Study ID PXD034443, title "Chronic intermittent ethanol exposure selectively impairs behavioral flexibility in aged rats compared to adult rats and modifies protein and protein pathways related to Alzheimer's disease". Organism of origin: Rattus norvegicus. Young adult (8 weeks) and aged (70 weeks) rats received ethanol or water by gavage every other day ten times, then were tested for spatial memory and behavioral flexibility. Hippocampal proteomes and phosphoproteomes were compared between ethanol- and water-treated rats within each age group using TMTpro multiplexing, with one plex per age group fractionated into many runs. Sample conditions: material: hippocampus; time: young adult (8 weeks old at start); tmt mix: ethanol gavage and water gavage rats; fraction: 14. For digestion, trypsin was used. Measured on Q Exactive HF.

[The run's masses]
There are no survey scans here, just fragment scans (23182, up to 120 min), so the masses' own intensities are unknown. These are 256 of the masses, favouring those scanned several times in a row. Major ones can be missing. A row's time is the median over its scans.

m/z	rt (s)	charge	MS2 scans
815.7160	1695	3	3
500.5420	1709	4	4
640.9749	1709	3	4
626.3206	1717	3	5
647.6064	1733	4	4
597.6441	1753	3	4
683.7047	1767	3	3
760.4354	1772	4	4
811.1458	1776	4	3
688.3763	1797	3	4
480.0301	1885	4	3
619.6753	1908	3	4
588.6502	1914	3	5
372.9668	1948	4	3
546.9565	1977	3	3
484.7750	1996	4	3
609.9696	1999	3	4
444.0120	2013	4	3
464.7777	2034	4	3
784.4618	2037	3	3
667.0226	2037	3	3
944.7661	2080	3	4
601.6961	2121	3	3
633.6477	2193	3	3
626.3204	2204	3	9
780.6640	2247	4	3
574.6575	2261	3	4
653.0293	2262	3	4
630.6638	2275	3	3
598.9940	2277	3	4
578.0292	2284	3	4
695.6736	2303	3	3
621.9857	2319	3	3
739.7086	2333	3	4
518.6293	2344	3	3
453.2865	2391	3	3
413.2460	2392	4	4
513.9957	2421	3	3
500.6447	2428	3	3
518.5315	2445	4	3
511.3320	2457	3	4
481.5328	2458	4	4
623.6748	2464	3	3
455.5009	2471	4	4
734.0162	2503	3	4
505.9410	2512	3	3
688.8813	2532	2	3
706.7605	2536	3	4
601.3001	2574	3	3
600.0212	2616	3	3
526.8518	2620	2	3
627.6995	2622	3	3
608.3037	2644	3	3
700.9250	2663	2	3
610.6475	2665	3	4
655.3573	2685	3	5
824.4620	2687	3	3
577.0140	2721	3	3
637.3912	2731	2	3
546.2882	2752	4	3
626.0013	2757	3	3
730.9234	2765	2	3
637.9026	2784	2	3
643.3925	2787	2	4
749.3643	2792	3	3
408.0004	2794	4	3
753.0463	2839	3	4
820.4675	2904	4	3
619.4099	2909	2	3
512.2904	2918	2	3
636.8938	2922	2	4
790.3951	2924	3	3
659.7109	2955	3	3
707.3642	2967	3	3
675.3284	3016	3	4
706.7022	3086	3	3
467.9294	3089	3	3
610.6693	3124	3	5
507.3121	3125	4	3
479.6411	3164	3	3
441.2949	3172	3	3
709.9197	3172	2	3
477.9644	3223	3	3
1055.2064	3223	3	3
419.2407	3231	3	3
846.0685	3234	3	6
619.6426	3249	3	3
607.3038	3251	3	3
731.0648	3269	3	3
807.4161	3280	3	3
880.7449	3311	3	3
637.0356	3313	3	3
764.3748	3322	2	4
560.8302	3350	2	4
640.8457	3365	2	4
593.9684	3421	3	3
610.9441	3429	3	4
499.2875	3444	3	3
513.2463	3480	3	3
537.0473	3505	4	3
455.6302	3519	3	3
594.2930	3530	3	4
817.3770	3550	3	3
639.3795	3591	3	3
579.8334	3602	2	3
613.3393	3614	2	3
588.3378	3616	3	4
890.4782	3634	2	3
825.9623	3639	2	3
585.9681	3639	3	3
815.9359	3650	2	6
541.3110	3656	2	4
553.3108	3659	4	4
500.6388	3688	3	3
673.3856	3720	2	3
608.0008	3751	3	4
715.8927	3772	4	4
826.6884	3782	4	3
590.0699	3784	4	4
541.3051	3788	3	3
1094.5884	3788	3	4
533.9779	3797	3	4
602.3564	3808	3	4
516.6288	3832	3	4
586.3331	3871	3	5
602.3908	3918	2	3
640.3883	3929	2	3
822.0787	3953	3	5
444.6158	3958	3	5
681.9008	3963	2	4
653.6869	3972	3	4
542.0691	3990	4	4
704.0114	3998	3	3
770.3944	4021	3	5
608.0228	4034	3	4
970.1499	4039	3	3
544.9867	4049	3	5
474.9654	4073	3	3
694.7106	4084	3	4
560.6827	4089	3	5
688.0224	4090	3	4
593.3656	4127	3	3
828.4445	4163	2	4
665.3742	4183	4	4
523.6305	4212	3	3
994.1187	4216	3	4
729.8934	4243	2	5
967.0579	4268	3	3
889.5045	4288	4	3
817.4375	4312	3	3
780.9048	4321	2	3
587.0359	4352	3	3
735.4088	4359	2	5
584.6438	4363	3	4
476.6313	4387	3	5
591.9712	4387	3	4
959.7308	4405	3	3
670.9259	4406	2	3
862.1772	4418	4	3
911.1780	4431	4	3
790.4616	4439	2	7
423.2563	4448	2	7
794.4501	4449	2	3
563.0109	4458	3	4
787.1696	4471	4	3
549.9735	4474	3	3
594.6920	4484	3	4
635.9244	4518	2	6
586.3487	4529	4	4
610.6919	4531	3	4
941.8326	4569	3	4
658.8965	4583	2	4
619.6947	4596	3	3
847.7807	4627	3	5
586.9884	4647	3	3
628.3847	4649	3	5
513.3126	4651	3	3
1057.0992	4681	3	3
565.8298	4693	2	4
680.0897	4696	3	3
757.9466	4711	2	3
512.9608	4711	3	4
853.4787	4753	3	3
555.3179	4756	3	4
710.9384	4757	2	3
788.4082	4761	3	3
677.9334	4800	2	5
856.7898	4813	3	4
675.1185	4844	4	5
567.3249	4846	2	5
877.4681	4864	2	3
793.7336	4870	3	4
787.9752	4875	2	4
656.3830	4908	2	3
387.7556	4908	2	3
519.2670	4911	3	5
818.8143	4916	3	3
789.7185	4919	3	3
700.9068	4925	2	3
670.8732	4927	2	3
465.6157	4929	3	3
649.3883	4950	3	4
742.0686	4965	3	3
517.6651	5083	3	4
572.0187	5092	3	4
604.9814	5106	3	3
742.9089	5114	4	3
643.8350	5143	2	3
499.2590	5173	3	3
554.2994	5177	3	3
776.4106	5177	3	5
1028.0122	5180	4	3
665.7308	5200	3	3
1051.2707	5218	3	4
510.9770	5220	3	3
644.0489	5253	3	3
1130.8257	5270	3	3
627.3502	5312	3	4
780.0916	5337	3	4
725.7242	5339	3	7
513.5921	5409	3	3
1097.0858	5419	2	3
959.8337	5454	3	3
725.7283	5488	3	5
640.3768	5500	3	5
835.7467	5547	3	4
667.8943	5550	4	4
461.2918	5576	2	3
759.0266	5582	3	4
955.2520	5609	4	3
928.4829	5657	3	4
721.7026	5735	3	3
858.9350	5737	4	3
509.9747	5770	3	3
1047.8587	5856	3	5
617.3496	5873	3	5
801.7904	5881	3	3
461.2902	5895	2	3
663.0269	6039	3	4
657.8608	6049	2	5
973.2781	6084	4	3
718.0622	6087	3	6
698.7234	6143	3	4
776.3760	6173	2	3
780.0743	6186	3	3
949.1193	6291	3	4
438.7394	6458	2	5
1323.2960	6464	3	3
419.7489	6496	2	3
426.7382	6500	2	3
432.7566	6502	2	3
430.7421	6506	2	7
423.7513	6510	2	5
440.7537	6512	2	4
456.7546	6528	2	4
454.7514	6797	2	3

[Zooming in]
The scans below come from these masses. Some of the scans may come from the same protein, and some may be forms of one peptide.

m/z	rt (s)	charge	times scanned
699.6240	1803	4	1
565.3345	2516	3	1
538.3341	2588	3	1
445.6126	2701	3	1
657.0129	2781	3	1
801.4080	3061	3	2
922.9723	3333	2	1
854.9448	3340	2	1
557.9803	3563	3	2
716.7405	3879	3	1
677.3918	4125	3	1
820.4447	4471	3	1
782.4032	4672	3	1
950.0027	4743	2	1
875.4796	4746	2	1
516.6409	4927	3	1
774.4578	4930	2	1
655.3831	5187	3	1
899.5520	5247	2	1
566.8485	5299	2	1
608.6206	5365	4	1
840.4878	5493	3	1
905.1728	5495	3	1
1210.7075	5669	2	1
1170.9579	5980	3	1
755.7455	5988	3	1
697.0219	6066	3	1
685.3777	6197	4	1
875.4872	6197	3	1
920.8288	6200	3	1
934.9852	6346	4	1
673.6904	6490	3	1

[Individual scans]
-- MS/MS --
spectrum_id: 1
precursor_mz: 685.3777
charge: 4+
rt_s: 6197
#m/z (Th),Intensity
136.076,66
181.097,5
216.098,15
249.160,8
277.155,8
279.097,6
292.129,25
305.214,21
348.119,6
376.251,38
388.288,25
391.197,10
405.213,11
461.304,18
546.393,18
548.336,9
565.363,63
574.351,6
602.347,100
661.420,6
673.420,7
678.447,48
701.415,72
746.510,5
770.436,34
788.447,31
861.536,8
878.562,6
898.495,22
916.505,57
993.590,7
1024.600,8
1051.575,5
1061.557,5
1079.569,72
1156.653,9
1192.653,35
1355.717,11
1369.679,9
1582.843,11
Ion assignments:
565.363	y2 +K[TMTpro]N
678.447	y3 +L
878.562	y5 +SI
993.590	y6 +D
1156.653	y7 +Y
376.251	b1 +[TMTpro]-A
602.347	b3 +PE
701.415	b4 +V
788.447	b5 +S
916.505	b6 +Q
1079.569	b7 +Y
1192.653	b8 +I
1355.717	b9 +Y
1582.843	b11 +QV
548.336	y2-NH3
661.420	y3-NH3
861.536	y5-NH3
770.436	b5-H2O
898.495	b6-H2O
1061.557	b7-H2O
574.351	a3
673.420	a4
1051.575	a7
216.098	int(SQ)
249.160	int(YI-CO)
277.155	int(YI)
279.097	int(YD)
292.129	int(QY)
391.197	int(YQV)
405.213	int(QYI)
546.393	int(LK[TMTpro])
746.510	int(SILK[TMTpro])
136.076	immonium Y
305.214	tag ion
Candidates, best first:
1. [TMTpro]-APEVSQYIYQVYDSILK[TMTpro]N (secure, 99%)
Protein: AP-2 complex subunit beta (Ap2b1, P62944)

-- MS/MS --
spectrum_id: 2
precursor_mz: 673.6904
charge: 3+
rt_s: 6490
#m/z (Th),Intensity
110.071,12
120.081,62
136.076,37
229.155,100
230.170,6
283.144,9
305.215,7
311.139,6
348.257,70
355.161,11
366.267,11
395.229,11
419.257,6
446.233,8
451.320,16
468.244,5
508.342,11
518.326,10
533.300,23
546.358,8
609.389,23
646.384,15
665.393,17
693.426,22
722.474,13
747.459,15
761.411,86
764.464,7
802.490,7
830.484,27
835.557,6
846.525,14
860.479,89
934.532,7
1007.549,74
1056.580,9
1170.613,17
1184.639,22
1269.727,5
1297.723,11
Ion assignments:
229.155	y2 +PL
419.257	b1 +[TMTpro]-N
533.300	b2 +N
646.384	b3 +I
761.411	b4 +D
860.479	b5 +V
1007.549	b6 +F
1170.613	b7 +Y
283.144	int(FY-CO)
311.139	int(FY)
120.081	immonium F
136.076	immonium Y
305.215	tag ion
Candidates, best first:
1. [TMTpro]-NNIDVFYFSC[Carbamidomethyl]LIPL (secure, 99%)
Protein: AP-2 complex subunit beta (Ap2b1, P62944)

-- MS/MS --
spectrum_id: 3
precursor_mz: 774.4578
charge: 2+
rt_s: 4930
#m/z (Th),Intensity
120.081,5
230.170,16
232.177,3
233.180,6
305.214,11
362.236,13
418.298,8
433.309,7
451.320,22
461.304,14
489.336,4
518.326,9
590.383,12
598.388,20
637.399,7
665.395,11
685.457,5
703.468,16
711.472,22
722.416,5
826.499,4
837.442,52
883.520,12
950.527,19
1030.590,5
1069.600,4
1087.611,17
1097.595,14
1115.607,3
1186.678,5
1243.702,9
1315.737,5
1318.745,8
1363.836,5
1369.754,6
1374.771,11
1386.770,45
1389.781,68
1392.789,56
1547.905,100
Ion assignments:
451.320	y1 +K[TMTpro]
598.388	y2 +F
711.472	y3 +I
826.499	y4 +D
883.520	y5 +G
1030.590	y6 +F
1087.611	y7 +G
1186.678	y8 +V
362.236	b1 +[TMTpro]-G
461.304	b2 +V
518.326	b3 +G
665.395	b4 +F
722.416	b5 +G
837.442	b6 +D
950.527	b7 +I
1097.595	b8 +F
1069.600	y7-H2O
433.309	a2
637.399	a4
1547.905	parent
120.081	immonium F
305.214	tag ion
Candidates, best first:
1. [TMTpro]-GVGFGDIFK[TMTpro] (secure, 99%)
Protein: SH3 domain-containing kinase-binding protein 1 (Sh3kbp1, Q925Q9) (or a close relative)

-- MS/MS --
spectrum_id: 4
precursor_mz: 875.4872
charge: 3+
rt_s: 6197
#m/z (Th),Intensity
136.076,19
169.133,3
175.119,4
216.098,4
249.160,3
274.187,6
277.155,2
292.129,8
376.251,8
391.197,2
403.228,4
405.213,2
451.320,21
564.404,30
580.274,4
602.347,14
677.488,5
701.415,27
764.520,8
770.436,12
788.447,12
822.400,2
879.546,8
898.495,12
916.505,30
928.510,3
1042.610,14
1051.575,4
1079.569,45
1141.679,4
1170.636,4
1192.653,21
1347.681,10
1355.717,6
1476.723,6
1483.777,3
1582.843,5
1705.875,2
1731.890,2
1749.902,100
Compared with scan 1, the neutral mass is about 114.04 Da lighter. Recurring here: that scan's b3, b4, b5, b6, b7, b8, b9 and b11. Shifted by that mass: scan 1's y2 to 451.320 (y1 here), y3 to 564.404 (y2 here), y5 to 764.520 (y4 here), y6 to 879.546 (y5 here), y7 to 1042.610 (y6 here).
Ion assignments:
451.320	y1 +K[TMTpro]
564.404	y2 +L
677.488	y3 +I
764.520	y4 +S
879.546	y5 +D
1042.610	y6 +Y
1141.679	y7 +V
376.251	b1 +[TMTpro]-A
602.347	b3 +PE
701.415	b4 +V
788.447	b5 +S
916.505	b6 +Q
1079.569	b7 +Y
1192.653	b8 +I
1355.717	b9 +Y
1483.777	b10 +Q
1582.843	b11 +V
770.436	b5-H2O
898.495	b6-H2O
1051.575	a7
216.098	int(SQ)
249.160	int(YI-CO)
277.155	int(YI)
292.129	int(QY)
391.197	int(YQV)
405.213	int(QYI)
136.076	immonium Y
Candidates, best first:
1. [TMTpro]-APEVSQYIYQVYDSILK[TMTpro] (secure, 99%)
Protein: AP-2 complex subunit beta (Ap2b1, P62944)

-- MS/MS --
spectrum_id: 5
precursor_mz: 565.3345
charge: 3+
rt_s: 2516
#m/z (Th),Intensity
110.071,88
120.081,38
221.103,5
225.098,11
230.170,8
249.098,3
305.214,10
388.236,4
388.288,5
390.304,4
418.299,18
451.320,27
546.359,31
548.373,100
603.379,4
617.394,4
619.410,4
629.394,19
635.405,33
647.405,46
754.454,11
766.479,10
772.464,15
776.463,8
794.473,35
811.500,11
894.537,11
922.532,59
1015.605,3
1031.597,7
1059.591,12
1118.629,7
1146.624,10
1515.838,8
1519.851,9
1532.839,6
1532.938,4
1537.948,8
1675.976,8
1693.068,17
Ion assignments:
451.320	y1 +K[TMTpro]
548.373	y2 +P
635.405	y3 +S
772.464	y4 +H
418.299	b1 +[TMTpro]-L
546.359	b2 +Q
647.405	b3 +T
794.473	b4 +F
922.532	b5 +Q
1059.591	b6 +H
1146.624	b7 +S
617.394	y3-H2O
754.454	y4-H2O
629.394	b3-H2O
776.463	b4-H2O
390.304	a1
619.410	a3
766.479	a4
894.537	a5
1031.597	a6
1118.629	a7
225.098	int(HS)
110.071	immonium H
120.081	immonium F
305.214	tag ion
Candidates, best first:
1. [TMTpro]-LQTFQHSPK[TMTpro] (secure, 99%)
Protein: IQ motif and SEC7 domain-containing protein 3 (Iqsec3, Q76M68)

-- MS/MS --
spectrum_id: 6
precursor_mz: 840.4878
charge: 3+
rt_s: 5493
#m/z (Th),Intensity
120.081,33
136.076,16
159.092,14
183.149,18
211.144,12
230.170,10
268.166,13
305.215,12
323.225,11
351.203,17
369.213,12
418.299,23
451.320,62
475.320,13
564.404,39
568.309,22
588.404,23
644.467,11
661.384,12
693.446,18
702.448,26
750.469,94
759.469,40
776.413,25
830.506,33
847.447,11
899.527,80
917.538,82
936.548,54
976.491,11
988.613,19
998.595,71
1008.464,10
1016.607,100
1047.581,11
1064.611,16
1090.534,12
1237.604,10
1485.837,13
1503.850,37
Ion assignments:
451.320	y1 +K[TMTpro]
564.404	y2 +L
693.446	y3 +E
750.469	y4 +G
936.548	y5 +W
1064.611	y6 +Q
1503.850	y11
418.299	b1 +[TMTpro]-L
475.320	b2 +G
588.404	b3 +L
702.448	b4 +N
759.469	b5 +G
830.506	b6 +A
917.538	b7 +S
1016.607	b8 +V
1047.581	y6-NH3
1485.837	y11-H2O
899.527	b7-H2O
998.595	b8-H2O
988.613	a8
183.149	int(PL-CO)
211.144	int(PL)
268.166	int(PLG)
369.213	int(PLGT)
568.309	int(PLGTAQ)
159.092	immonium W
305.215	tag ion
Candidates, best first:
1. [TMTpro]-LGLNGASVPLGTAQWGELK[TMTpro] (secure, 99%)
Protein: Synaptotagmin-13 (Syt13, Q925B5)

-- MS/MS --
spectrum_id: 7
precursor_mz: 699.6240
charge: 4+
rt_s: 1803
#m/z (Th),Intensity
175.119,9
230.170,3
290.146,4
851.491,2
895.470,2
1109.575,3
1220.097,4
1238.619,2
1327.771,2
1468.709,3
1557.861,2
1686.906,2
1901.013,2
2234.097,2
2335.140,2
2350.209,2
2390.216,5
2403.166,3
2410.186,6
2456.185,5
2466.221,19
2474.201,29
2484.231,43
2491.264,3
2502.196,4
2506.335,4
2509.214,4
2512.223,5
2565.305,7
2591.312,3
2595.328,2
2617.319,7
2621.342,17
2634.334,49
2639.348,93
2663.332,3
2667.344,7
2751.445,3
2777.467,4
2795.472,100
Ion assignments:
175.119	y1 +R
290.146	y2 +D
851.491	y4 +K[TMTpro]E
1109.575	y6 +EE
1238.619	y7 +E
1468.709	y9 +TE
1901.013	y10 +K[TMTpro]
2390.216	y15
895.470	b6
1327.771	b7 +K[TMTpro]
1557.861	b9 +TE
1686.906	b10 +E
2506.335	b14
2621.342	b15 +D
2795.472	parent
Candidates, best first:
1. [TMTpro]-TSTTAEK[TMTpro]TEEEEK[TMTpro]EDR (probable, 90%)
Protein: a variant or close relative of RNA helicase (Ddx19b, A0A8I6GAE6)

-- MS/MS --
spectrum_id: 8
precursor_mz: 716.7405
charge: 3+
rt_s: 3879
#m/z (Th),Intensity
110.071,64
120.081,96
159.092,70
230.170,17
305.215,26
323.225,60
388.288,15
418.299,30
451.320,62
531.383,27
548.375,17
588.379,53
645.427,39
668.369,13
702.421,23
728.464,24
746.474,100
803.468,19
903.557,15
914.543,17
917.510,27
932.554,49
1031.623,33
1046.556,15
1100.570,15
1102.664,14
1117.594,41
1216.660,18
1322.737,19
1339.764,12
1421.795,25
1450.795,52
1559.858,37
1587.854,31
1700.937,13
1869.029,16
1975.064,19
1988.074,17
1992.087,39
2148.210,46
Ion assignments:
451.320	y1 +K[TMTpro]
588.379	y2 +H
702.421	y3 +N
803.468	y4 +T
917.510	y5 +N
1046.556	y6 +E
1117.594	y7 +A
1216.660	y8 +V
418.299	b1 +[TMTpro]-L
531.383	b2 +I
645.427	b3 +N
746.474	b4 +T
932.554	b5 +W
1031.623	b6 +V
1102.664	b7 +A
1100.570	y7-NH3
728.464	b4-H2O
914.543	b5-H2O
2148.210	parent
110.071	immonium H
159.092	immonium W
305.215	tag ion
Candidates, best first:
1. [TMTpro]-LINTWVAENTNHK[TMTpro] (secure, 99%)
Protein: Plasma protease C1 inhibitor (Serping1, Q6P734)

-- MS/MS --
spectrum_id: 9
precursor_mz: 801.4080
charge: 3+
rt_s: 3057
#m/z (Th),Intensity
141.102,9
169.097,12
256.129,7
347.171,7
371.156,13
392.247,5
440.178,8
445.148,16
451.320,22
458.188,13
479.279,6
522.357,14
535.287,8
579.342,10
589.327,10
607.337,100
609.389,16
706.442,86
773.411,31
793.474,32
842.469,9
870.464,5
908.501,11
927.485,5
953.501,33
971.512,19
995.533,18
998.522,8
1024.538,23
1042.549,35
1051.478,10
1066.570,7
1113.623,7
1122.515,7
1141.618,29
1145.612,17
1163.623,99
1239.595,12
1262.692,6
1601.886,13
Ion assignments:
451.320	y1 +K[TMTpro]
522.357	y2 +A
609.389	y3 +S
706.442	y4 +P
793.474	y5 +S
908.501	y6 +D
995.533	y7 +S
1066.570	y8 +A
1163.623	y9 +P
1262.692	y10 +V
392.247	b1 +[TMTpro]-S
479.279	b2 +S
607.337	b3 +Q
1239.595	b9
1145.612	y9-H2O
589.327	b3-H2O
773.411	b5-H3PO4
870.464	b6-H3PO4
971.512	b7-H3PO4
1051.478	b7-H2O
1042.549	b8-H3PO4
1122.515	b8-H2O
1141.618	b9-H3PO4
579.342	a3
141.102	int(PA-CO)
169.097	int(PA)
256.129	int(PAS)
371.156	int(PASD)
458.188	int(PASDS)
Candidates, best first:
1. [TMTpro]-SSQPS[Phospho]PTAVPASDSPSAK[TMTpro] (secure, 98%)
Protein: MAP7 domain-containing protein 1 (Map7d1, A0A8I5ZM56)

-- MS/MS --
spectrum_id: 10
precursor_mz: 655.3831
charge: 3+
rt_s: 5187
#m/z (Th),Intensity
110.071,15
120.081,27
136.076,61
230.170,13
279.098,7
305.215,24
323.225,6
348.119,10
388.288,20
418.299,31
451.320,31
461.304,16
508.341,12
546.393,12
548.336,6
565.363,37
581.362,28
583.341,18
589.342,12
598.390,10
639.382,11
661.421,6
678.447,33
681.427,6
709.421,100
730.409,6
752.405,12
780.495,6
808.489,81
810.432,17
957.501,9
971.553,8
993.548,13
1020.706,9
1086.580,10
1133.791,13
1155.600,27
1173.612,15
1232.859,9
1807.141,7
Relative to scan 1, the neutral mass is about 774.35 Da lighter. The peaks in common include scan 1's y2 and y3. Shifted by that mass: scan 1's b8 to 418.299 (b1 here), b9 to 581.362 (b2 here), b11 to 808.489 (b4 here).
Ion assignments:
565.363	y2 +K[TMTpro]N
678.447	y3 +L
418.299	b1 +[TMTpro]-I
581.362	b2 +Y
709.421	b3 +Q
808.489	b4 +V
971.553	b5 +Y
1086.580	b6 +D
1173.612	b7 +S
548.336	y2-NH3
661.421	y3-NH3
1155.600	b7-H2O
681.427	a3
780.495	a4
279.098	int(YD)
546.393	int(LK[TMTpro])
136.076	immonium Y
305.215	tag ion
Candidates, best first:
1. [TMTpro]-IYQVYDSILK[TMTpro]N (secure, 99%)
Protein: AP-2 complex subunit beta (Ap2b1, P62944)

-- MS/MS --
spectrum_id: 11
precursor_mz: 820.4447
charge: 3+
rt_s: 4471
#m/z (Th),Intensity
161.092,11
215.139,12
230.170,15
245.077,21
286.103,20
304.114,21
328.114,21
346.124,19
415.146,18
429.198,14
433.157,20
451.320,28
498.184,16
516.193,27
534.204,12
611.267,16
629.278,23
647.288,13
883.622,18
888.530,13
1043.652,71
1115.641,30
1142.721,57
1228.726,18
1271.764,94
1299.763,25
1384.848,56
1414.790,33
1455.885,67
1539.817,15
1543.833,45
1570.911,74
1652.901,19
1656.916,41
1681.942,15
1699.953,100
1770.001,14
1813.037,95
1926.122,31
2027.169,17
Ion assignments:
451.320	y1 +K[TMTpro]
883.622	y2 +K[TMTpro]
1043.652	y3 +C[Carbamidomethyl]
1142.721	y4 +V
1271.764	y5 +E
1384.848	y6 +I
1455.885	y7 +A
1570.911	y8 +D
1699.953	y9 +E
1813.037	y10 +L
1926.122	y11 +L
2027.169	y12 +T
304.114	b3 +TSD
433.157	b4 +E
534.204	b5 +T
647.288	b6 +L
1681.942	y9-H2O
286.103	b3-H2O
415.146	b4-H2O
516.193	b5-H2O
629.278	b6-H2O
161.092	a2
215.139	int(TL)
245.077	int(DE)
328.114	int(DET-H2O)
346.124	int(DET)
429.198	int(LEDA)
Candidates, best first:
1. TSDETLLEDAIEVC[Carbamidomethyl]K[TMTpro]K[TMTpro] (secure, 99%)
Protein: Ubiquitin carboxyl-terminal hydrolase isozyme L3 (Uchl3, Q91Y78)

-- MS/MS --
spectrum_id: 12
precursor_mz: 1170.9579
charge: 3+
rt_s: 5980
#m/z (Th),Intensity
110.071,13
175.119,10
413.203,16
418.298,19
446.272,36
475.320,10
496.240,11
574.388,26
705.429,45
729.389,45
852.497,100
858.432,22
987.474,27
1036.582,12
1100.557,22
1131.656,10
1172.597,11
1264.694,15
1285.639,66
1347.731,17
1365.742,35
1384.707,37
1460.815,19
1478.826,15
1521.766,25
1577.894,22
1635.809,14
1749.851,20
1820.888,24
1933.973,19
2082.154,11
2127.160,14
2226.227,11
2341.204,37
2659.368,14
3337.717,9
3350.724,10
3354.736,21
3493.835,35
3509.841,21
Ion assignments:
175.119	y1 +R
446.272	y4 +SLA
729.389	y7 +PAD
858.432	y8 +E
987.474	y9 +E
1100.557	y10 +I
1285.639	y12 +NA
1384.707	y13 +V
1521.766	y14 +H
1635.809	y15 +N
1749.851	y16 +N
1820.888	y17 +A
1933.973	y18 +L
2659.368	y25
418.298	b1 +[TMTpro]-L
475.320	b2 +G
574.388	b3 +V
705.429	b4 +M
852.497	b5 +F
1036.582	b7 +PS
1264.694	b9 +LD
1365.742	b10 +T
1478.826	b11 +L
1577.894	b12 +V
2127.160	b17
2226.227	b18 +V
1172.597	y22-H2O^2
1131.656	b8-H2O
1347.731	b10-H2O
1460.815	b11-H2O
413.203	int(PSLD)
110.071	immonium H
Candidates, best first:
1. [TMTpro]-LGVMFPSLDTLVLANNHVNAIEEPADSLAR (secure, 99%)
Protein: Tubulin-specific chaperone cofactor E-like protein (Tbcel, Q5PQJ7)

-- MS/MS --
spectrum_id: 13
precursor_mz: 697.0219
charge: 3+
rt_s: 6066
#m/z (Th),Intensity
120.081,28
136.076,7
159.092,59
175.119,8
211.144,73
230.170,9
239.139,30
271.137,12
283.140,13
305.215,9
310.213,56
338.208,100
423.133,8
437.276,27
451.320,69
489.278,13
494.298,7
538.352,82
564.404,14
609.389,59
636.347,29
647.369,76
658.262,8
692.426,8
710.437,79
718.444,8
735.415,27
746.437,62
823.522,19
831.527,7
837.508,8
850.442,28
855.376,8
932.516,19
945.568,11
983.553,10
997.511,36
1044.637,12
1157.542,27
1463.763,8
Ion assignments:
175.119	y1 +R
489.278	y4 +SLN
636.347	y5 +F
735.415	y6 +V
850.442	y7 +D
997.511	y8 +F
1157.542	y9 +C[Carbamidomethyl]
647.369	b3 +[TMTpro]-NLD
746.437	b4 +V
932.516	b5 +W
718.444	a4
423.133	int(C[Carbamidomethyl]FD)
120.081	immonium F
159.092	immonium W
305.215	tag ion
Candidates, best first:
1. [TMTpro]-NLDVWC[Carbamidomethyl]FDVFSLNR (secure, 99%)
Protein: Dual specificity calcium/calmodulin-dependent 3',5'-cyclic nucleotide phosphodiesterase 1B (Pde1b, Q01066)

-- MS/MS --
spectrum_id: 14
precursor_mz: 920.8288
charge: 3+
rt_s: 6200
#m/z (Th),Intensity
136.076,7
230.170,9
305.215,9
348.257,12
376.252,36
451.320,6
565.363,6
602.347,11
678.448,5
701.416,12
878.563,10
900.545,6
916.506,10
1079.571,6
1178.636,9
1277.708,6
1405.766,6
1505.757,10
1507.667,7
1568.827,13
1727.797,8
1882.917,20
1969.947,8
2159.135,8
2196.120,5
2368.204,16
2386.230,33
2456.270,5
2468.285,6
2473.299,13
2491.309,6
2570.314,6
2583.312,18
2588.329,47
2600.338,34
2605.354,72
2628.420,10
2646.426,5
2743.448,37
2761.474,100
Compared with scan 1, this peptide measures about 21.98 Da heavier. Recurring here: that scan's b1, b3, b4, b6, b7, y2, y3 and y5. Moved by the same mass: that scan's y7 to 1178.636.
Ion assignments:
565.363	y2 +K[TMTpro]N
678.448	y3 +L
878.563	y5 +SI
1178.636	y7 +YD[Cation:Na]
1277.708	y8 +V
1405.766	y9 +Q
1568.827	y10 +Y
2159.135	y15
376.252	b1 +[TMTpro]-A
602.347	b3 +PE
701.416	b4 +V
916.506	b6 +SQ
1079.571	b7 +Y
1882.917	b13
1969.947	b14 +S
2196.120	b16 +IL
2628.420	b17 +K[TMTpro]
2368.204	y17-NH3
348.257	a1
136.076	immonium Y
305.215	tag ion
Candidates, best first:
1. [TMTpro]-APEVSQYIYQVYDSILK[TMTpro]N + a sodium ion in place of a proton (+21.982 Da) (site open) (probable, 90%)
Protein: AP-2 complex subunit beta (Ap2b1, P62944)

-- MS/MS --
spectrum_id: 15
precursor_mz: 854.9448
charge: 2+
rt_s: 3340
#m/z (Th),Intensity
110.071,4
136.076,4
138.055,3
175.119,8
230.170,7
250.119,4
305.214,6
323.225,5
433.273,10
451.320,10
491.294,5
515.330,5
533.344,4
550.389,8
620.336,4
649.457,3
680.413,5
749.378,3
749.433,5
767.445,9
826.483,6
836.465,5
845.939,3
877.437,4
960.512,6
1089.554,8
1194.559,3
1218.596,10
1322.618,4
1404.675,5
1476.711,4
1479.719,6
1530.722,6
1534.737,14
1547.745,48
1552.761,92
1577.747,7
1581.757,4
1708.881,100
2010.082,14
Ion assignments:
175.119	y1 +R
515.330	y4 +QVL
960.512	y8
1089.554	y9 +E
1218.596	y10 +E
491.294	b1 +[TMTpro]-W
620.336	b2 +E
749.378	b3 +E
877.437	b4 +Q
1194.559	b7 +TSE
1322.618	b8 +Q
845.939	parent-H2O^2
1708.881	parent
305.214	tag ion
Candidates, best first:
1. [TMTpro]-WEEQTSEQVLR (probable, 90%)
Protein: Methionyl-tRNA formyltransferase, mitochondrial (Mtfmt, Q5I0C5)

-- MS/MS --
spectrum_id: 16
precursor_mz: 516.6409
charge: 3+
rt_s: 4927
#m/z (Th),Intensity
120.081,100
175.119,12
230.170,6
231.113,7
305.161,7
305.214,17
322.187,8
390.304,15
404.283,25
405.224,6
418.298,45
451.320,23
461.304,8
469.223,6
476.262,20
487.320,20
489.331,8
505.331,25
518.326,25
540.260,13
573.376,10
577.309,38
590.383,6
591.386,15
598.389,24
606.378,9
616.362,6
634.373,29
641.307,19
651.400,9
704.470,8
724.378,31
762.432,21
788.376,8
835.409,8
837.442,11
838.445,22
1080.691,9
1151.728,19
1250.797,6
Same neutral mass as scan 3, at another charge and at about the same time. Recurring here: that scan's b2, b3, b6, y1 and y2.
Ion assignments:
451.320	y1 +K[TMTpro]
598.389	y2 +F
461.304	b2 +[TMTpro]-GV
518.326	b3 +G
837.442	b6 +FGD
120.081	immonium F
305.214	tag ion
Candidates, best first:
1. [TMTpro]-GVGFGDIFK[TMTpro] (probable, 95%)
Protein: SH3 domain-containing kinase-binding protein 1 (Sh3kbp1, Q925Q9) (or a close relative)

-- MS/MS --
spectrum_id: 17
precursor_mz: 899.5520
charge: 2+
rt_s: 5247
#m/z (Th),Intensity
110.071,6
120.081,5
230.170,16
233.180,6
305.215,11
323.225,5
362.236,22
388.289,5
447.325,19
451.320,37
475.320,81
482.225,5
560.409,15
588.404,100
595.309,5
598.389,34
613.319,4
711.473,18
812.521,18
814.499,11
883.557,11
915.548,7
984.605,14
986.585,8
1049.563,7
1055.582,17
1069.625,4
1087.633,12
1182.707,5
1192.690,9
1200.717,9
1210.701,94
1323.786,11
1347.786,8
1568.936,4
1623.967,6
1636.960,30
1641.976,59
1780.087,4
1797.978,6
Ion assignments:
451.320	y1 +K[TMTpro]
598.389	y2 +F
711.473	y3 +L
812.521	y4 +T
883.557	y5 +A
984.605	y6 +T
1210.701	y8 +PE
1323.786	y9 +I
362.236	b1 +[TMTpro]-G
475.320	b2 +I
588.404	b3 +I
814.499	b5 +PE
915.548	b6 +T
986.585	b7 +A
1087.633	b8 +T
1200.717	b9 +L
1347.786	b10 +F
1192.690	y8-H2O
1069.625	b8-H2O
1182.707	b9-H2O
447.325	a2
560.409	a3
613.319	int(PETATL)
120.081	immonium F
305.215	tag ion
Candidates, best first:
1. [TMTpro]-GIIPETATLFK[TMTpro] (secure, 99%)
Protein: Phosphatidylinositol 3-kinase catalytic subunit type 3 (Pik3c3, O88763)

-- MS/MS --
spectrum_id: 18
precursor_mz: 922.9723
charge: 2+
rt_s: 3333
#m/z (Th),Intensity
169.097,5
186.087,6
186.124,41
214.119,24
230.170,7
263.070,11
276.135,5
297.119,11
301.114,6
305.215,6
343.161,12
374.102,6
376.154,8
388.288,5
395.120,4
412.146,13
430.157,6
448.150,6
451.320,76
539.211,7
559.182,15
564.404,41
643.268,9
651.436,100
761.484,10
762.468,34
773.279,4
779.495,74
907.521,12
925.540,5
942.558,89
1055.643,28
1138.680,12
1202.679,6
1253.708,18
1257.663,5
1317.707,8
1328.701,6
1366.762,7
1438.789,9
Ion assignments:
451.320	y1 +K[TMTpro]
564.404	y2 +L
651.436	y3 +S
779.495	y4 +Q
942.558	y5 +Y
1055.643	y6 +L
1202.679	y7 +M[Oxidation]
1317.707	y8 +D
214.119	b2 +NV
343.161	b3 +E
643.268	b6 +GQD
761.484	y4-H2O
762.468	y4-NH3
925.540	y5-NH3
1138.680	y7-CH4SO
1253.708	y8-CH4SO
1438.789	y10-CH4SO
773.279	b7-NH3
186.124	a2
186.087	int(GQ)
263.070	int(DM[Oxidation])
301.114	int(GQD)
376.154	int(DM[Oxidation]L)
430.157	int(EGQD)
448.150	int(GQDM[Oxidation])
305.215	tag ion
Candidates, best first:
1. NVEGQDM[Oxidation]LYQSLK[TMTpro] (secure, 99%)
Protein: AP-2 complex subunit beta (Ap2b1, P62944)

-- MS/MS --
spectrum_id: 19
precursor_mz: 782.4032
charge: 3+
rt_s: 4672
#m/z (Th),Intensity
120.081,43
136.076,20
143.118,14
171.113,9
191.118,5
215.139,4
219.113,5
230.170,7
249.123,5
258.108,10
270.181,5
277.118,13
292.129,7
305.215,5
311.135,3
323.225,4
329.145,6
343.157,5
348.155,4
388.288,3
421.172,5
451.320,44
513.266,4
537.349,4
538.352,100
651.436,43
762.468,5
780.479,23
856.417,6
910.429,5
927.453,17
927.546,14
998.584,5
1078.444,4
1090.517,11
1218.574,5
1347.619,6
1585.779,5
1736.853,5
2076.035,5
Ion assignments:
451.320	y1 +K[TMTpro]
538.352	y2 +S
651.436	y3 +I
780.479	y4 +E
927.546	y5 +F
998.584	y6 +A
2076.035	y15
171.113	b2 +GI
270.181	b3 +V
513.266	b5 +DQ
856.417	b8 +SQQ
927.453	b9 +A
1090.517	b10 +Y
1218.574	b11 +Q
1347.619	b12 +E
762.468	y4-H2O
910.429	b9-NH3
143.118	a2
191.118	int(AF-CO)
219.113	int(AF)
249.123	int(FE-CO)
258.108	int(QE)
277.118	int(FE)
292.129	int(YQ)
311.135	int(QEA-H2O)
329.145	int(QEA)
348.155	int(EAF)
421.172	int(YQE)
120.081	immonium F
136.076	immonium Y
305.215	tag ion
Candidates, best first:
1. GIVDQSQQAYQEAFEISK[TMTpro] (secure, 99%)
Protein: 14-3-3 protein zeta/delta (Ywhaz, P63102)

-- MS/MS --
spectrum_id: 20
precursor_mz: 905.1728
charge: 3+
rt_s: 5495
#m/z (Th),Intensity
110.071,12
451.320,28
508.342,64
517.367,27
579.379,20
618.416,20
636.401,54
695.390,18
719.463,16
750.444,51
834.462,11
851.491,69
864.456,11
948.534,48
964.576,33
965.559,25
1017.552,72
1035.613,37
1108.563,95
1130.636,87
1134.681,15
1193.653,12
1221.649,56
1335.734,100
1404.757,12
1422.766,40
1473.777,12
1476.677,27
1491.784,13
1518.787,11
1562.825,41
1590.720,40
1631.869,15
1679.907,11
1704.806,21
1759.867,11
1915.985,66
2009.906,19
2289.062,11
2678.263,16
Ion assignments:
451.320	y1 +K[TMTpro]
508.342	y2 +G
579.379	y3 +A
636.401	y4 +G
750.444	y5 +N
851.491	y6 +T
964.576	y7 +L
1035.613	y8 +A
1134.681	y9 +V
517.367	b2 +[TMTpro]-LV
618.416	b3 +T
719.463	b4 +T
948.534	b6 +ND
1108.563	b7 +C[Carbamidomethyl]
1221.649	b8 +I
834.462	y6-NH3
1193.653	a8
Candidates, best first:
1. [TMTpro]-LVTTNDC[Carbamidomethyl]ILSSAVALTNGAGK[TMTpro] (secure, 99%)
Protein: Protein phosphatase 1 regulatory subunit 21 (Ppp1r21, F1LYZ8)

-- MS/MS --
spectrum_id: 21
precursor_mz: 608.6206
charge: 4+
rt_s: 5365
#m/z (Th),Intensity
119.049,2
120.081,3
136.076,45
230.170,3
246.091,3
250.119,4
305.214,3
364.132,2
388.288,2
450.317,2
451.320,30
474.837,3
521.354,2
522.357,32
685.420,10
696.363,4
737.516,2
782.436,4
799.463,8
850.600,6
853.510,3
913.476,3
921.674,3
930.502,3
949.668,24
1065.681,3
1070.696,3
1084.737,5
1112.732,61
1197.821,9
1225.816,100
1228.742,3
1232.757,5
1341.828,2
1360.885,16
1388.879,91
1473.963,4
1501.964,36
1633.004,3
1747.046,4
Ion assignments:
451.320	y1 +K[TMTpro]
522.357	y2 +A
685.420	y3 +Y
799.463	y4 +N
930.502	y5 +M
737.516	b1 +[TMTpro]-K[TMTpro]
850.600	b2 +L
949.668	b3 +V
1112.732	b4 +Y
1225.816	b5 +L
1388.879	b6 +Y
1501.964	b7 +L
1633.004	b8 +M
1747.046	b9 +N
782.436	y4-NH3
913.476	y5-NH3
921.674	a3
1084.737	a4
1197.821	a5
1360.885	a6
1473.963	a7
246.091	int(MN)
136.076	immonium Y
305.214	tag ion
Candidates, best first:
1. [TMTpro]-K[TMTpro]LVYLYLMNYAK[TMTpro] (secure, 99%)
Protein: AP-2 complex subunit beta (Ap2b1, P62944) (or a close relative)

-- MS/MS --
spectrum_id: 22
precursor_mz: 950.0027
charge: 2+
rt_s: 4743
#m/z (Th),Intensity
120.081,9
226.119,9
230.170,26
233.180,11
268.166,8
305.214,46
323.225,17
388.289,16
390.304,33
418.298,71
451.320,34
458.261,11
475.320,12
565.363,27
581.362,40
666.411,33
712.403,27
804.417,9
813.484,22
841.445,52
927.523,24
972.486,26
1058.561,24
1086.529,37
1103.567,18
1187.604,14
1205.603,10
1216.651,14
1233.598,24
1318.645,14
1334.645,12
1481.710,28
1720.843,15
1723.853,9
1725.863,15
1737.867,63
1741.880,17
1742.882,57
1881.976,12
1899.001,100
Ion assignments:
451.320	y1 +K[TMTpro]
565.363	y2 +N
666.411	y3 +T
813.484	y4 +F
927.523	y5 +N
1058.561	y6 +M
1187.604	y7 +E
1318.645	y8 +M
1481.710	y9 +Y
418.298	b1 +[TMTpro]-I
581.362	b2 +Y
712.403	b3 +M
841.445	b4 +E
972.486	b5 +M
1086.529	b6 +N
1233.598	b7 +F
1334.645	b8 +T
390.304	a1
1205.603	a7
1899.001	parent
120.081	immonium F
305.214	tag ion
Candidates, best first:
1. [TMTpro]-IYMEMNFTNK[TMTpro] (secure, 99%)
Protein: AP-2 complex subunit beta (Ap2b1, P62944)

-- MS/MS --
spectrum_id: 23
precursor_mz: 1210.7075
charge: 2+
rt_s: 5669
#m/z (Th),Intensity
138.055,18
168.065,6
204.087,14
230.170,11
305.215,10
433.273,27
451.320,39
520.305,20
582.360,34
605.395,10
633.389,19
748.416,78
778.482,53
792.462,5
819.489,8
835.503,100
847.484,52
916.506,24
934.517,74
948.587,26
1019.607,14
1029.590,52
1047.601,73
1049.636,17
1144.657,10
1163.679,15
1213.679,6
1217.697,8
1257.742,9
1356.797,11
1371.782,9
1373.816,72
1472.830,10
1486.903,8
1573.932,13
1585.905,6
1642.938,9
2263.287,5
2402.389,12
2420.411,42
Ion assignments:
451.320	y1 +K[TMTpro]
582.360	y2 +M
778.482	y4 +PV
835.503	y5 +G
948.587	y6 +L
1049.636	y7 +T
1163.679	y8 +N
1373.816	y10 +PL
1486.903	y11 +L
1573.932	y12 +S
433.273	b1 +[TMTpro]-Q
520.305	b2 +S
633.389	b3 +I
748.416	b4 +D
847.484	b5 +V
934.517	b6 +S
1047.601	b7 +L
1144.657	b8 +P
1257.742	b9 +L
1371.782	b10 +N
1472.830	b11 +T
1585.905	b12 +L
1642.938	b13 +G
1356.797	y10-NH3
916.506	b6-H2O
1029.590	b7-H2O
605.395	a3
819.489	a5
1019.607	a7
2420.411	parent
305.215	tag ion
Candidates, best first:
1. [TMTpro]-QSIDVSLPLNTLGPVMK[TMTpro] (secure, 99%)
Protein: AP-2 complex subunit beta (Ap2b1, P62944)

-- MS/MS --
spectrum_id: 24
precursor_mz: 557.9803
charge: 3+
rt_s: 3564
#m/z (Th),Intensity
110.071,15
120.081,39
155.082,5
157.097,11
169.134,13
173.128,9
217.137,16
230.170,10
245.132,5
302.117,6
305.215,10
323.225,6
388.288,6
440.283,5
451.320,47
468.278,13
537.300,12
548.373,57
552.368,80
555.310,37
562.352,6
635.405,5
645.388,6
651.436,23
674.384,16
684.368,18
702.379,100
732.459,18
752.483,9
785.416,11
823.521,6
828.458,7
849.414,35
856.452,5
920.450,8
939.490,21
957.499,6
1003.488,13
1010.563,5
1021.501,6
Ion assignments:
451.320	y1 +K[TMTpro]
552.368	y2 +T
651.436	y3 +V
752.483	y4 +T
823.521	y5 +A
468.278	b1 +[TMTpro]-Y
555.310	b2 +S
702.379	b3 +F
849.414	b4 +M[Oxidation]
920.450	b5 +A
1021.501	b6 +T
537.300	b2-H2O
684.368	b3-H2O
785.416	b4-CH4SO
856.452	b5-CH4SO
957.499	b6-CH4SO
1003.488	b6-H2O
440.283	a1
674.384	a3
120.081	immonium F
305.215	tag ion
Candidates, best first:
1. [TMTpro]-YSFM[Oxidation]ATVTK[TMTpro] (secure, 99%)
Protein: Adenosylhomocysteinase-like 1 (Ahcyl1, A0A8L2UQN5)

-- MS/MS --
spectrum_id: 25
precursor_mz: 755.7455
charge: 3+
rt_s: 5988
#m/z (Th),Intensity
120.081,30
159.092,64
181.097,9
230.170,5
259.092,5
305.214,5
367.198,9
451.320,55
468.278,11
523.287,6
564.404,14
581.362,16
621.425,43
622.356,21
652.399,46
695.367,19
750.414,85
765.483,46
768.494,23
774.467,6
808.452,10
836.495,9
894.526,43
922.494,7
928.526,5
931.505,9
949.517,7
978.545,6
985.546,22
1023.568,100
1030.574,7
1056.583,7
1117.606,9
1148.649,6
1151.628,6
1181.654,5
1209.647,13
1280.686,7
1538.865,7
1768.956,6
Ion assignments:
451.320	y1 +K[TMTpro]
564.404	y2 +I
621.425	y3 +G
768.494	y4 +F
928.526	y5 +C[Carbamidomethyl]
985.546	y6 +G
1056.583	y7 +A
468.278	b1 +[TMTpro]-Y
581.362	b2 +I
652.399	b3 +A
765.483	b4 +L
894.526	b5 +E
1023.568	b6 +E
1209.647	b7 +W
1280.686	b8 +A
1181.654	a7
259.092	int(EE)
120.081	immonium F
159.092	immonium W
305.214	tag ion
Candidates, best first:
1. [TMTpro]-YIALEEWAGC[Carbamidomethyl]FGIK[TMTpro] (secure, 99%)
Protein: SPARC (Sparc, P16975)

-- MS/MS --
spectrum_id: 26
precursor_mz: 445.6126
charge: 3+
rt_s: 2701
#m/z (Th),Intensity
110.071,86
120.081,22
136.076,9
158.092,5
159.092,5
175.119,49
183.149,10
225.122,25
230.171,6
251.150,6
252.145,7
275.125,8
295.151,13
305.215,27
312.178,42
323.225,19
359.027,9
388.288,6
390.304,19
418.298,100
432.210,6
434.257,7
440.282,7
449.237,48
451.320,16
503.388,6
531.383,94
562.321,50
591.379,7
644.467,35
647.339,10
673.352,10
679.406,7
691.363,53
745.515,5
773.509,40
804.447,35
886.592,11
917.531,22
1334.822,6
Ion assignments:
175.119	y1 +R
312.178	y2 +H
449.237	y3 +H
225.122	y3^2
562.321	y4 +L
691.363	y5 +E
804.447	y6 +L
917.531	y7 +L
418.298	b1 +[TMTpro]-L
531.383	b2 +L
644.467	b3 +L
773.509	b4 +E
886.592	b5 +L
158.092	y1-NH3
295.151	y2-NH3
432.210	y3-NH3
673.352	y5-H2O
390.304	a1
503.388	a2
745.515	a4
1334.822	parent
251.150	int(LH)
275.125	int(HH)
110.071	immonium H
305.215	tag ion
Candidates, best first:
1. [TMTpro]-LLLELHHR (secure, 99%)
Protein: RCG23148 (Kcne5, M0RCZ4)

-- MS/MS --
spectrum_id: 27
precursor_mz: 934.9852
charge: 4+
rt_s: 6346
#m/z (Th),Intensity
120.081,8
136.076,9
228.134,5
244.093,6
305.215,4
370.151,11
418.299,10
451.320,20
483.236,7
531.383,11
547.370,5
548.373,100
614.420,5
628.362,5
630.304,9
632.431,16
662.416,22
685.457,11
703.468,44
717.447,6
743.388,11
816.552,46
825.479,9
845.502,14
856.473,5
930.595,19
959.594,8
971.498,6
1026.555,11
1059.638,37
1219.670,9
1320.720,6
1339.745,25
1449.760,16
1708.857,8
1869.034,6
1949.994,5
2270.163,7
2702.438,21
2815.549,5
Ion assignments:
451.320	y1 +K[TMTpro]
548.373	y2 +P
662.416	y3 +N
825.479	y4 +Y
1026.555	y6 +SN
418.299	b1 +[TMTpro]-L
531.383	b2 +L
632.431	b3 +T
703.468	b4 +A
816.552	b5 +L
930.595	b6 +N
1059.638	b7 +E
1219.670	b8 +C[Carbamidomethyl]
1320.720	b9 +T
1449.760	b10 +E
1708.857	b12 +W[Oxidation]G
1949.994	b14 +QI
2270.163	y16-H2O
614.420	b3-H2O
685.457	b4-H2O
228.134	int(LN)
244.093	int(NE)
120.081	immonium F
136.076	immonium Y
305.215	tag ion
Candidates, best first:
1. [TMTpro]-LLTALNEC[Carbamidomethyl]TEW[Oxidation]GQIFILDC[Carbamidomethyl]LSNYNPK[TMTpro] (favoured, 70%)
Protein: AP-2 complex subunit beta (Ap2b1, P62944), if the peptide is right

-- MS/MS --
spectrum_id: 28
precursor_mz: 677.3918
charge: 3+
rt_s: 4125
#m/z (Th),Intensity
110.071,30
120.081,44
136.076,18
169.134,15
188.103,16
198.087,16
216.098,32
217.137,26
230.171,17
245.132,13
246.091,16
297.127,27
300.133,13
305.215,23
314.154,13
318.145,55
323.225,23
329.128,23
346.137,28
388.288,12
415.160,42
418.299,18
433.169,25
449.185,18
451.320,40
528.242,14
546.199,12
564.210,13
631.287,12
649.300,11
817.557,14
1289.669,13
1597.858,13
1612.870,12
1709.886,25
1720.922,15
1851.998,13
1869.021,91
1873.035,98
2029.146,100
Ion assignments:
451.320	y1 +K[TMTpro]
817.557	y4 +PLR
1612.870	y10
418.299	b1 +[TMTpro]-I
136.076	immonium Y
305.215	tag ion
Candidates, best first:
1. [TMTpro]-ITEYLC[Carbamidomethyl]EPLRK[TMTpro] (probable, 90%)
Protein: AP-2 complex subunit beta (Ap2b1, P62944) (or a close relative)

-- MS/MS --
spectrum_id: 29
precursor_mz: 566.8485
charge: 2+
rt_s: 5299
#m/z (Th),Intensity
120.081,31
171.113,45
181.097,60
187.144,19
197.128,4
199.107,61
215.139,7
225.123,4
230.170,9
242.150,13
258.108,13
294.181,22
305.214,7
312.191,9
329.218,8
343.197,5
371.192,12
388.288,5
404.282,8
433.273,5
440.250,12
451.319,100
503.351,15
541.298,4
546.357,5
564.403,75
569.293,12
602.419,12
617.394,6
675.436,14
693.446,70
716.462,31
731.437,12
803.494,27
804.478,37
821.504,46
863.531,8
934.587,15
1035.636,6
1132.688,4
Ion assignments: no ion series assigned
Candidates, best first: unidentified

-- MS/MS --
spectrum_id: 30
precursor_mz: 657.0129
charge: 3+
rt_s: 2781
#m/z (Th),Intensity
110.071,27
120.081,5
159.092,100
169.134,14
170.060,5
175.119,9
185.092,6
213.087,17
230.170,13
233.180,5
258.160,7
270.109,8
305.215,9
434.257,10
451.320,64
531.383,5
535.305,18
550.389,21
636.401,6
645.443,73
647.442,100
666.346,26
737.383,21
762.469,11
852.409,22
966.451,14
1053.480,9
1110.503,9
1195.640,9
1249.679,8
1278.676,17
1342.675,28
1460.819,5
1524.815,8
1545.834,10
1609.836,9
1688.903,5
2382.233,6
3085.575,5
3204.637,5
Ion assignments:
451.320	y1 +K[TMTpro]
550.389	y2 +V
647.442	y3 +P
762.469	y4 +D
434.257	b1 +[TMTpro]-E
535.305	b2 +T
666.346	b3 +M
737.383	b4 +A
852.409	b5 +N[Deamidated]
966.451	b6 +N
1053.480	b7 +S
1110.503	b8 +G
185.092	int(PD-CO)
213.087	int(PD)
270.109	int(GPD)
305.215	tag ion
Candidates, best first:
1. [TMTpro]-ETMAN[Deamidated]NSGPDPVK[TMTpro] (secure, 98%)
Protein: MAP7 domain-containing protein 1 (Map7d1, A0A8I5ZM56)

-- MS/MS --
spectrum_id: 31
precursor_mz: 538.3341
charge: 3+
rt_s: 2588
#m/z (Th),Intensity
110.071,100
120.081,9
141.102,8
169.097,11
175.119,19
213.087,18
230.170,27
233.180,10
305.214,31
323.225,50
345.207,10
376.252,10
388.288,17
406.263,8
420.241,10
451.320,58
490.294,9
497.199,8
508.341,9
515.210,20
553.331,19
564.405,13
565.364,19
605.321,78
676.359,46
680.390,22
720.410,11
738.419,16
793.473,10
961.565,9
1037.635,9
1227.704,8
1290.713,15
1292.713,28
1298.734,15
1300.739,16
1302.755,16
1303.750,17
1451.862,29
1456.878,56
Ion assignments: no ion series assigned
Candidates, best first: not identified

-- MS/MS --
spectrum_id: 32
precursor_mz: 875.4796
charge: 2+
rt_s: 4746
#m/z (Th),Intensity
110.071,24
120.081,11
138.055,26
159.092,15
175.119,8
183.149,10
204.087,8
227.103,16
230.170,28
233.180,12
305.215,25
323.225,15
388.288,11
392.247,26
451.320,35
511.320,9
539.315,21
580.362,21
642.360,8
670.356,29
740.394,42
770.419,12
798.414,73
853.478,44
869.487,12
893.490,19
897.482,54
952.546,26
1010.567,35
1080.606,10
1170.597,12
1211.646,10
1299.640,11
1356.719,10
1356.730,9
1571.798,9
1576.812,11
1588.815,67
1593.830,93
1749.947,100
Ion assignments:
451.320	y1 +K[TMTpro]
580.362	y2 +E
740.394	y3 +C[Carbamidomethyl]
853.478	y4 +L
952.546	y5 +V
1080.606	y6 +Q
1211.646	y7 +M
392.247	b1 +[TMTpro]-S
539.315	b2 +F
670.356	b3 +M
798.414	b4 +Q
897.482	b5 +V
1010.567	b6 +L
1170.597	b7 +C[Carbamidomethyl]
1299.640	b8 +E
511.320	a2
642.360	a3
770.419	a4
869.487	a5
1749.947	parent
120.081	immonium F
305.215	tag ion
Candidates, best first:
1. [TMTpro]-SFMQVLC[Carbamidomethyl]EK[TMTpro] (secure, 99%)
Protein: Tubulin-specific chaperone cofactor E-like protein (Tbcel, Q5PQJ7)

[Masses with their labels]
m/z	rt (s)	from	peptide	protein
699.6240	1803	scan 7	[TMTpro]-TSTTAEK[TMTpro]TEEEEK[TMTpro]EDR	a variant or close relative of Ddx19b
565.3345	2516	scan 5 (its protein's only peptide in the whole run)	[TMTpro]-LQTFQHSPK[TMTpro]	Iqsec3 (rests on one peptide)
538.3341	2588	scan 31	no label	-
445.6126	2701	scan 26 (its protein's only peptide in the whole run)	[TMTpro]-LLLELHHR	Kcne5 (rests on one peptide)
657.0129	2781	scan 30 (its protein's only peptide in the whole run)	[TMTpro]-ETMAN[Deamidated]NSGPDPVK[TMTpro]	Map7d1 (rests on one peptide)
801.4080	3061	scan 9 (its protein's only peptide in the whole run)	[TMTpro]-SSQPS[Phospho]PTAVPASDSPSAK[TMTpro]	Map7d1 (rests on one peptide)
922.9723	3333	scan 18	NVEGQDM[Oxidation]LYQSLK[TMTpro]	Ap2b1
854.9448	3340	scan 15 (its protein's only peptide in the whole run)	[TMTpro]-WEEQTSEQVLR	Mtfmt (rests on one peptide)
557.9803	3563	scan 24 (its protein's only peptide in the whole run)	[TMTpro]-YSFM[Oxidation]ATVTK[TMTpro]	Ahcyl1 (rests on one peptide)
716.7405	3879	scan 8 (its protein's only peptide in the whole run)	[TMTpro]-LINTWVAENTNHK[TMTpro]	Serping1 (rests on one peptide)
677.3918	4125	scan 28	[TMTpro]-ITEYLC[Carbamidomethyl]EPLRK[TMTpro]	Ap2b1 (or a close relative)
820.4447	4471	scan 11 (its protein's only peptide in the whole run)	TSDETLLEDAIEVC[Carbamidomethyl]K[TMTpro]K[TMTpro]	Uchl3 (rests on one peptide)
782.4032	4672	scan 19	GIVDQSQQAYQEAFEISK[TMTpro]	Ywhaz
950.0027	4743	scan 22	[TMTpro]-IYMEMNFTNK[TMTpro]	Ap2b1
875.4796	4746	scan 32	[TMTpro]-SFMQVLC[Carbamidomethyl]EK[TMTpro]	Tbcel
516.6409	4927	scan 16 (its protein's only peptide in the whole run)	[TMTpro]-GVGFGDIFK[TMTpro]	Sh3kbp1 (or a close relative) (rests on one peptide)
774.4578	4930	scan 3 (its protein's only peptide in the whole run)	[TMTpro]-GVGFGDIFK[TMTpro]	Sh3kbp1 (or a close relative) (rests on one peptide)
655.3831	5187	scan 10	[TMTpro]-IYQVYDSILK[TMTpro]N	Ap2b1
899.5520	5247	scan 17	[TMTpro]-GIIPETATLFK[TMTpro]	Pik3c3
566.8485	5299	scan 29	no label	-
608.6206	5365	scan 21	[TMTpro]-K[TMTpro]LVYLYLMNYAK[TMTpro]	Ap2b1 (or a close relative)
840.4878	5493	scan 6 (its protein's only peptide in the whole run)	[TMTpro]-LGLNGASVPLGTAQWGELK[TMTpro]	Syt13 (rests on one peptide)
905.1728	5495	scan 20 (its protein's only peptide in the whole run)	[TMTpro]-LVTTNDC[Carbamidomethyl]ILSSAVALTNGAGK[TMTpro]	Ppp1r21 (rests on one peptide)
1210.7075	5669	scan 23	[TMTpro]-QSIDVSLPLNTLGPVMK[TMTpro]	Ap2b1
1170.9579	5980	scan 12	[TMTpro]-LGVMFPSLDTLVLANNHVNAIEEPADSLAR	Tbcel
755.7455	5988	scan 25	[TMTpro]-YIALEEWAGC[Carbamidomethyl]FGIK[TMTpro]	Sparc
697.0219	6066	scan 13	[TMTpro]-NLDVWC[Carbamidomethyl]FDVFSLNR	Pde1b
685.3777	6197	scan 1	[TMTpro]-APEVSQYIYQVYDSILK[TMTpro]N	Ap2b1
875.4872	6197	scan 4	[TMTpro]-APEVSQYIYQVYDSILK[TMTpro]	Ap2b1
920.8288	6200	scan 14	[TMTpro]-APEVSQYIYQVYDSILK[TMTpro]N with a sodium ion in place of a proton (+21.982 Da); the site is not settled	Ap2b1
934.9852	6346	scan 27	[TMTpro]-LLTALNEC[Carbamidomethyl]TEW[Oxidation]GQIFILDC[Carbamidomethyl]LSNYNPK[TMTpro] (uncertain)	Ap2b1, if the peptide is right
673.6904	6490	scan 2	[TMTpro]-NNIDVFYFSC[Carbamidomethyl]LIPL	Ap2b1

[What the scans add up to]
- Scans 1, 2, 4, 10, 14, 18, 21, 22, 23 and 28: 9 peptides of AP-2 complex subunit beta (Ap2b1, P62944). These scans cover residues 67-78, 118-128, 736-745, 780-796, 809-822, 880-892 and 920-937 of its 937 residues. 2 of the peptides could also come from a close relative. Scan 27 may belong here too.
- Scans 9 and 30: 2 peptides of MAP7 domain-containing protein 1 (Map7d1, A0A8I5ZM56). These scans cover residues 114-131 and 743-755 of its 849 residues.
- Scans 12 and 32: 2 peptides of Tubulin-specific chaperone cofactor E-like protein (Tbcel, Q5PQJ7). These scans cover residues 8-16 and 195-224 of its 424 residues.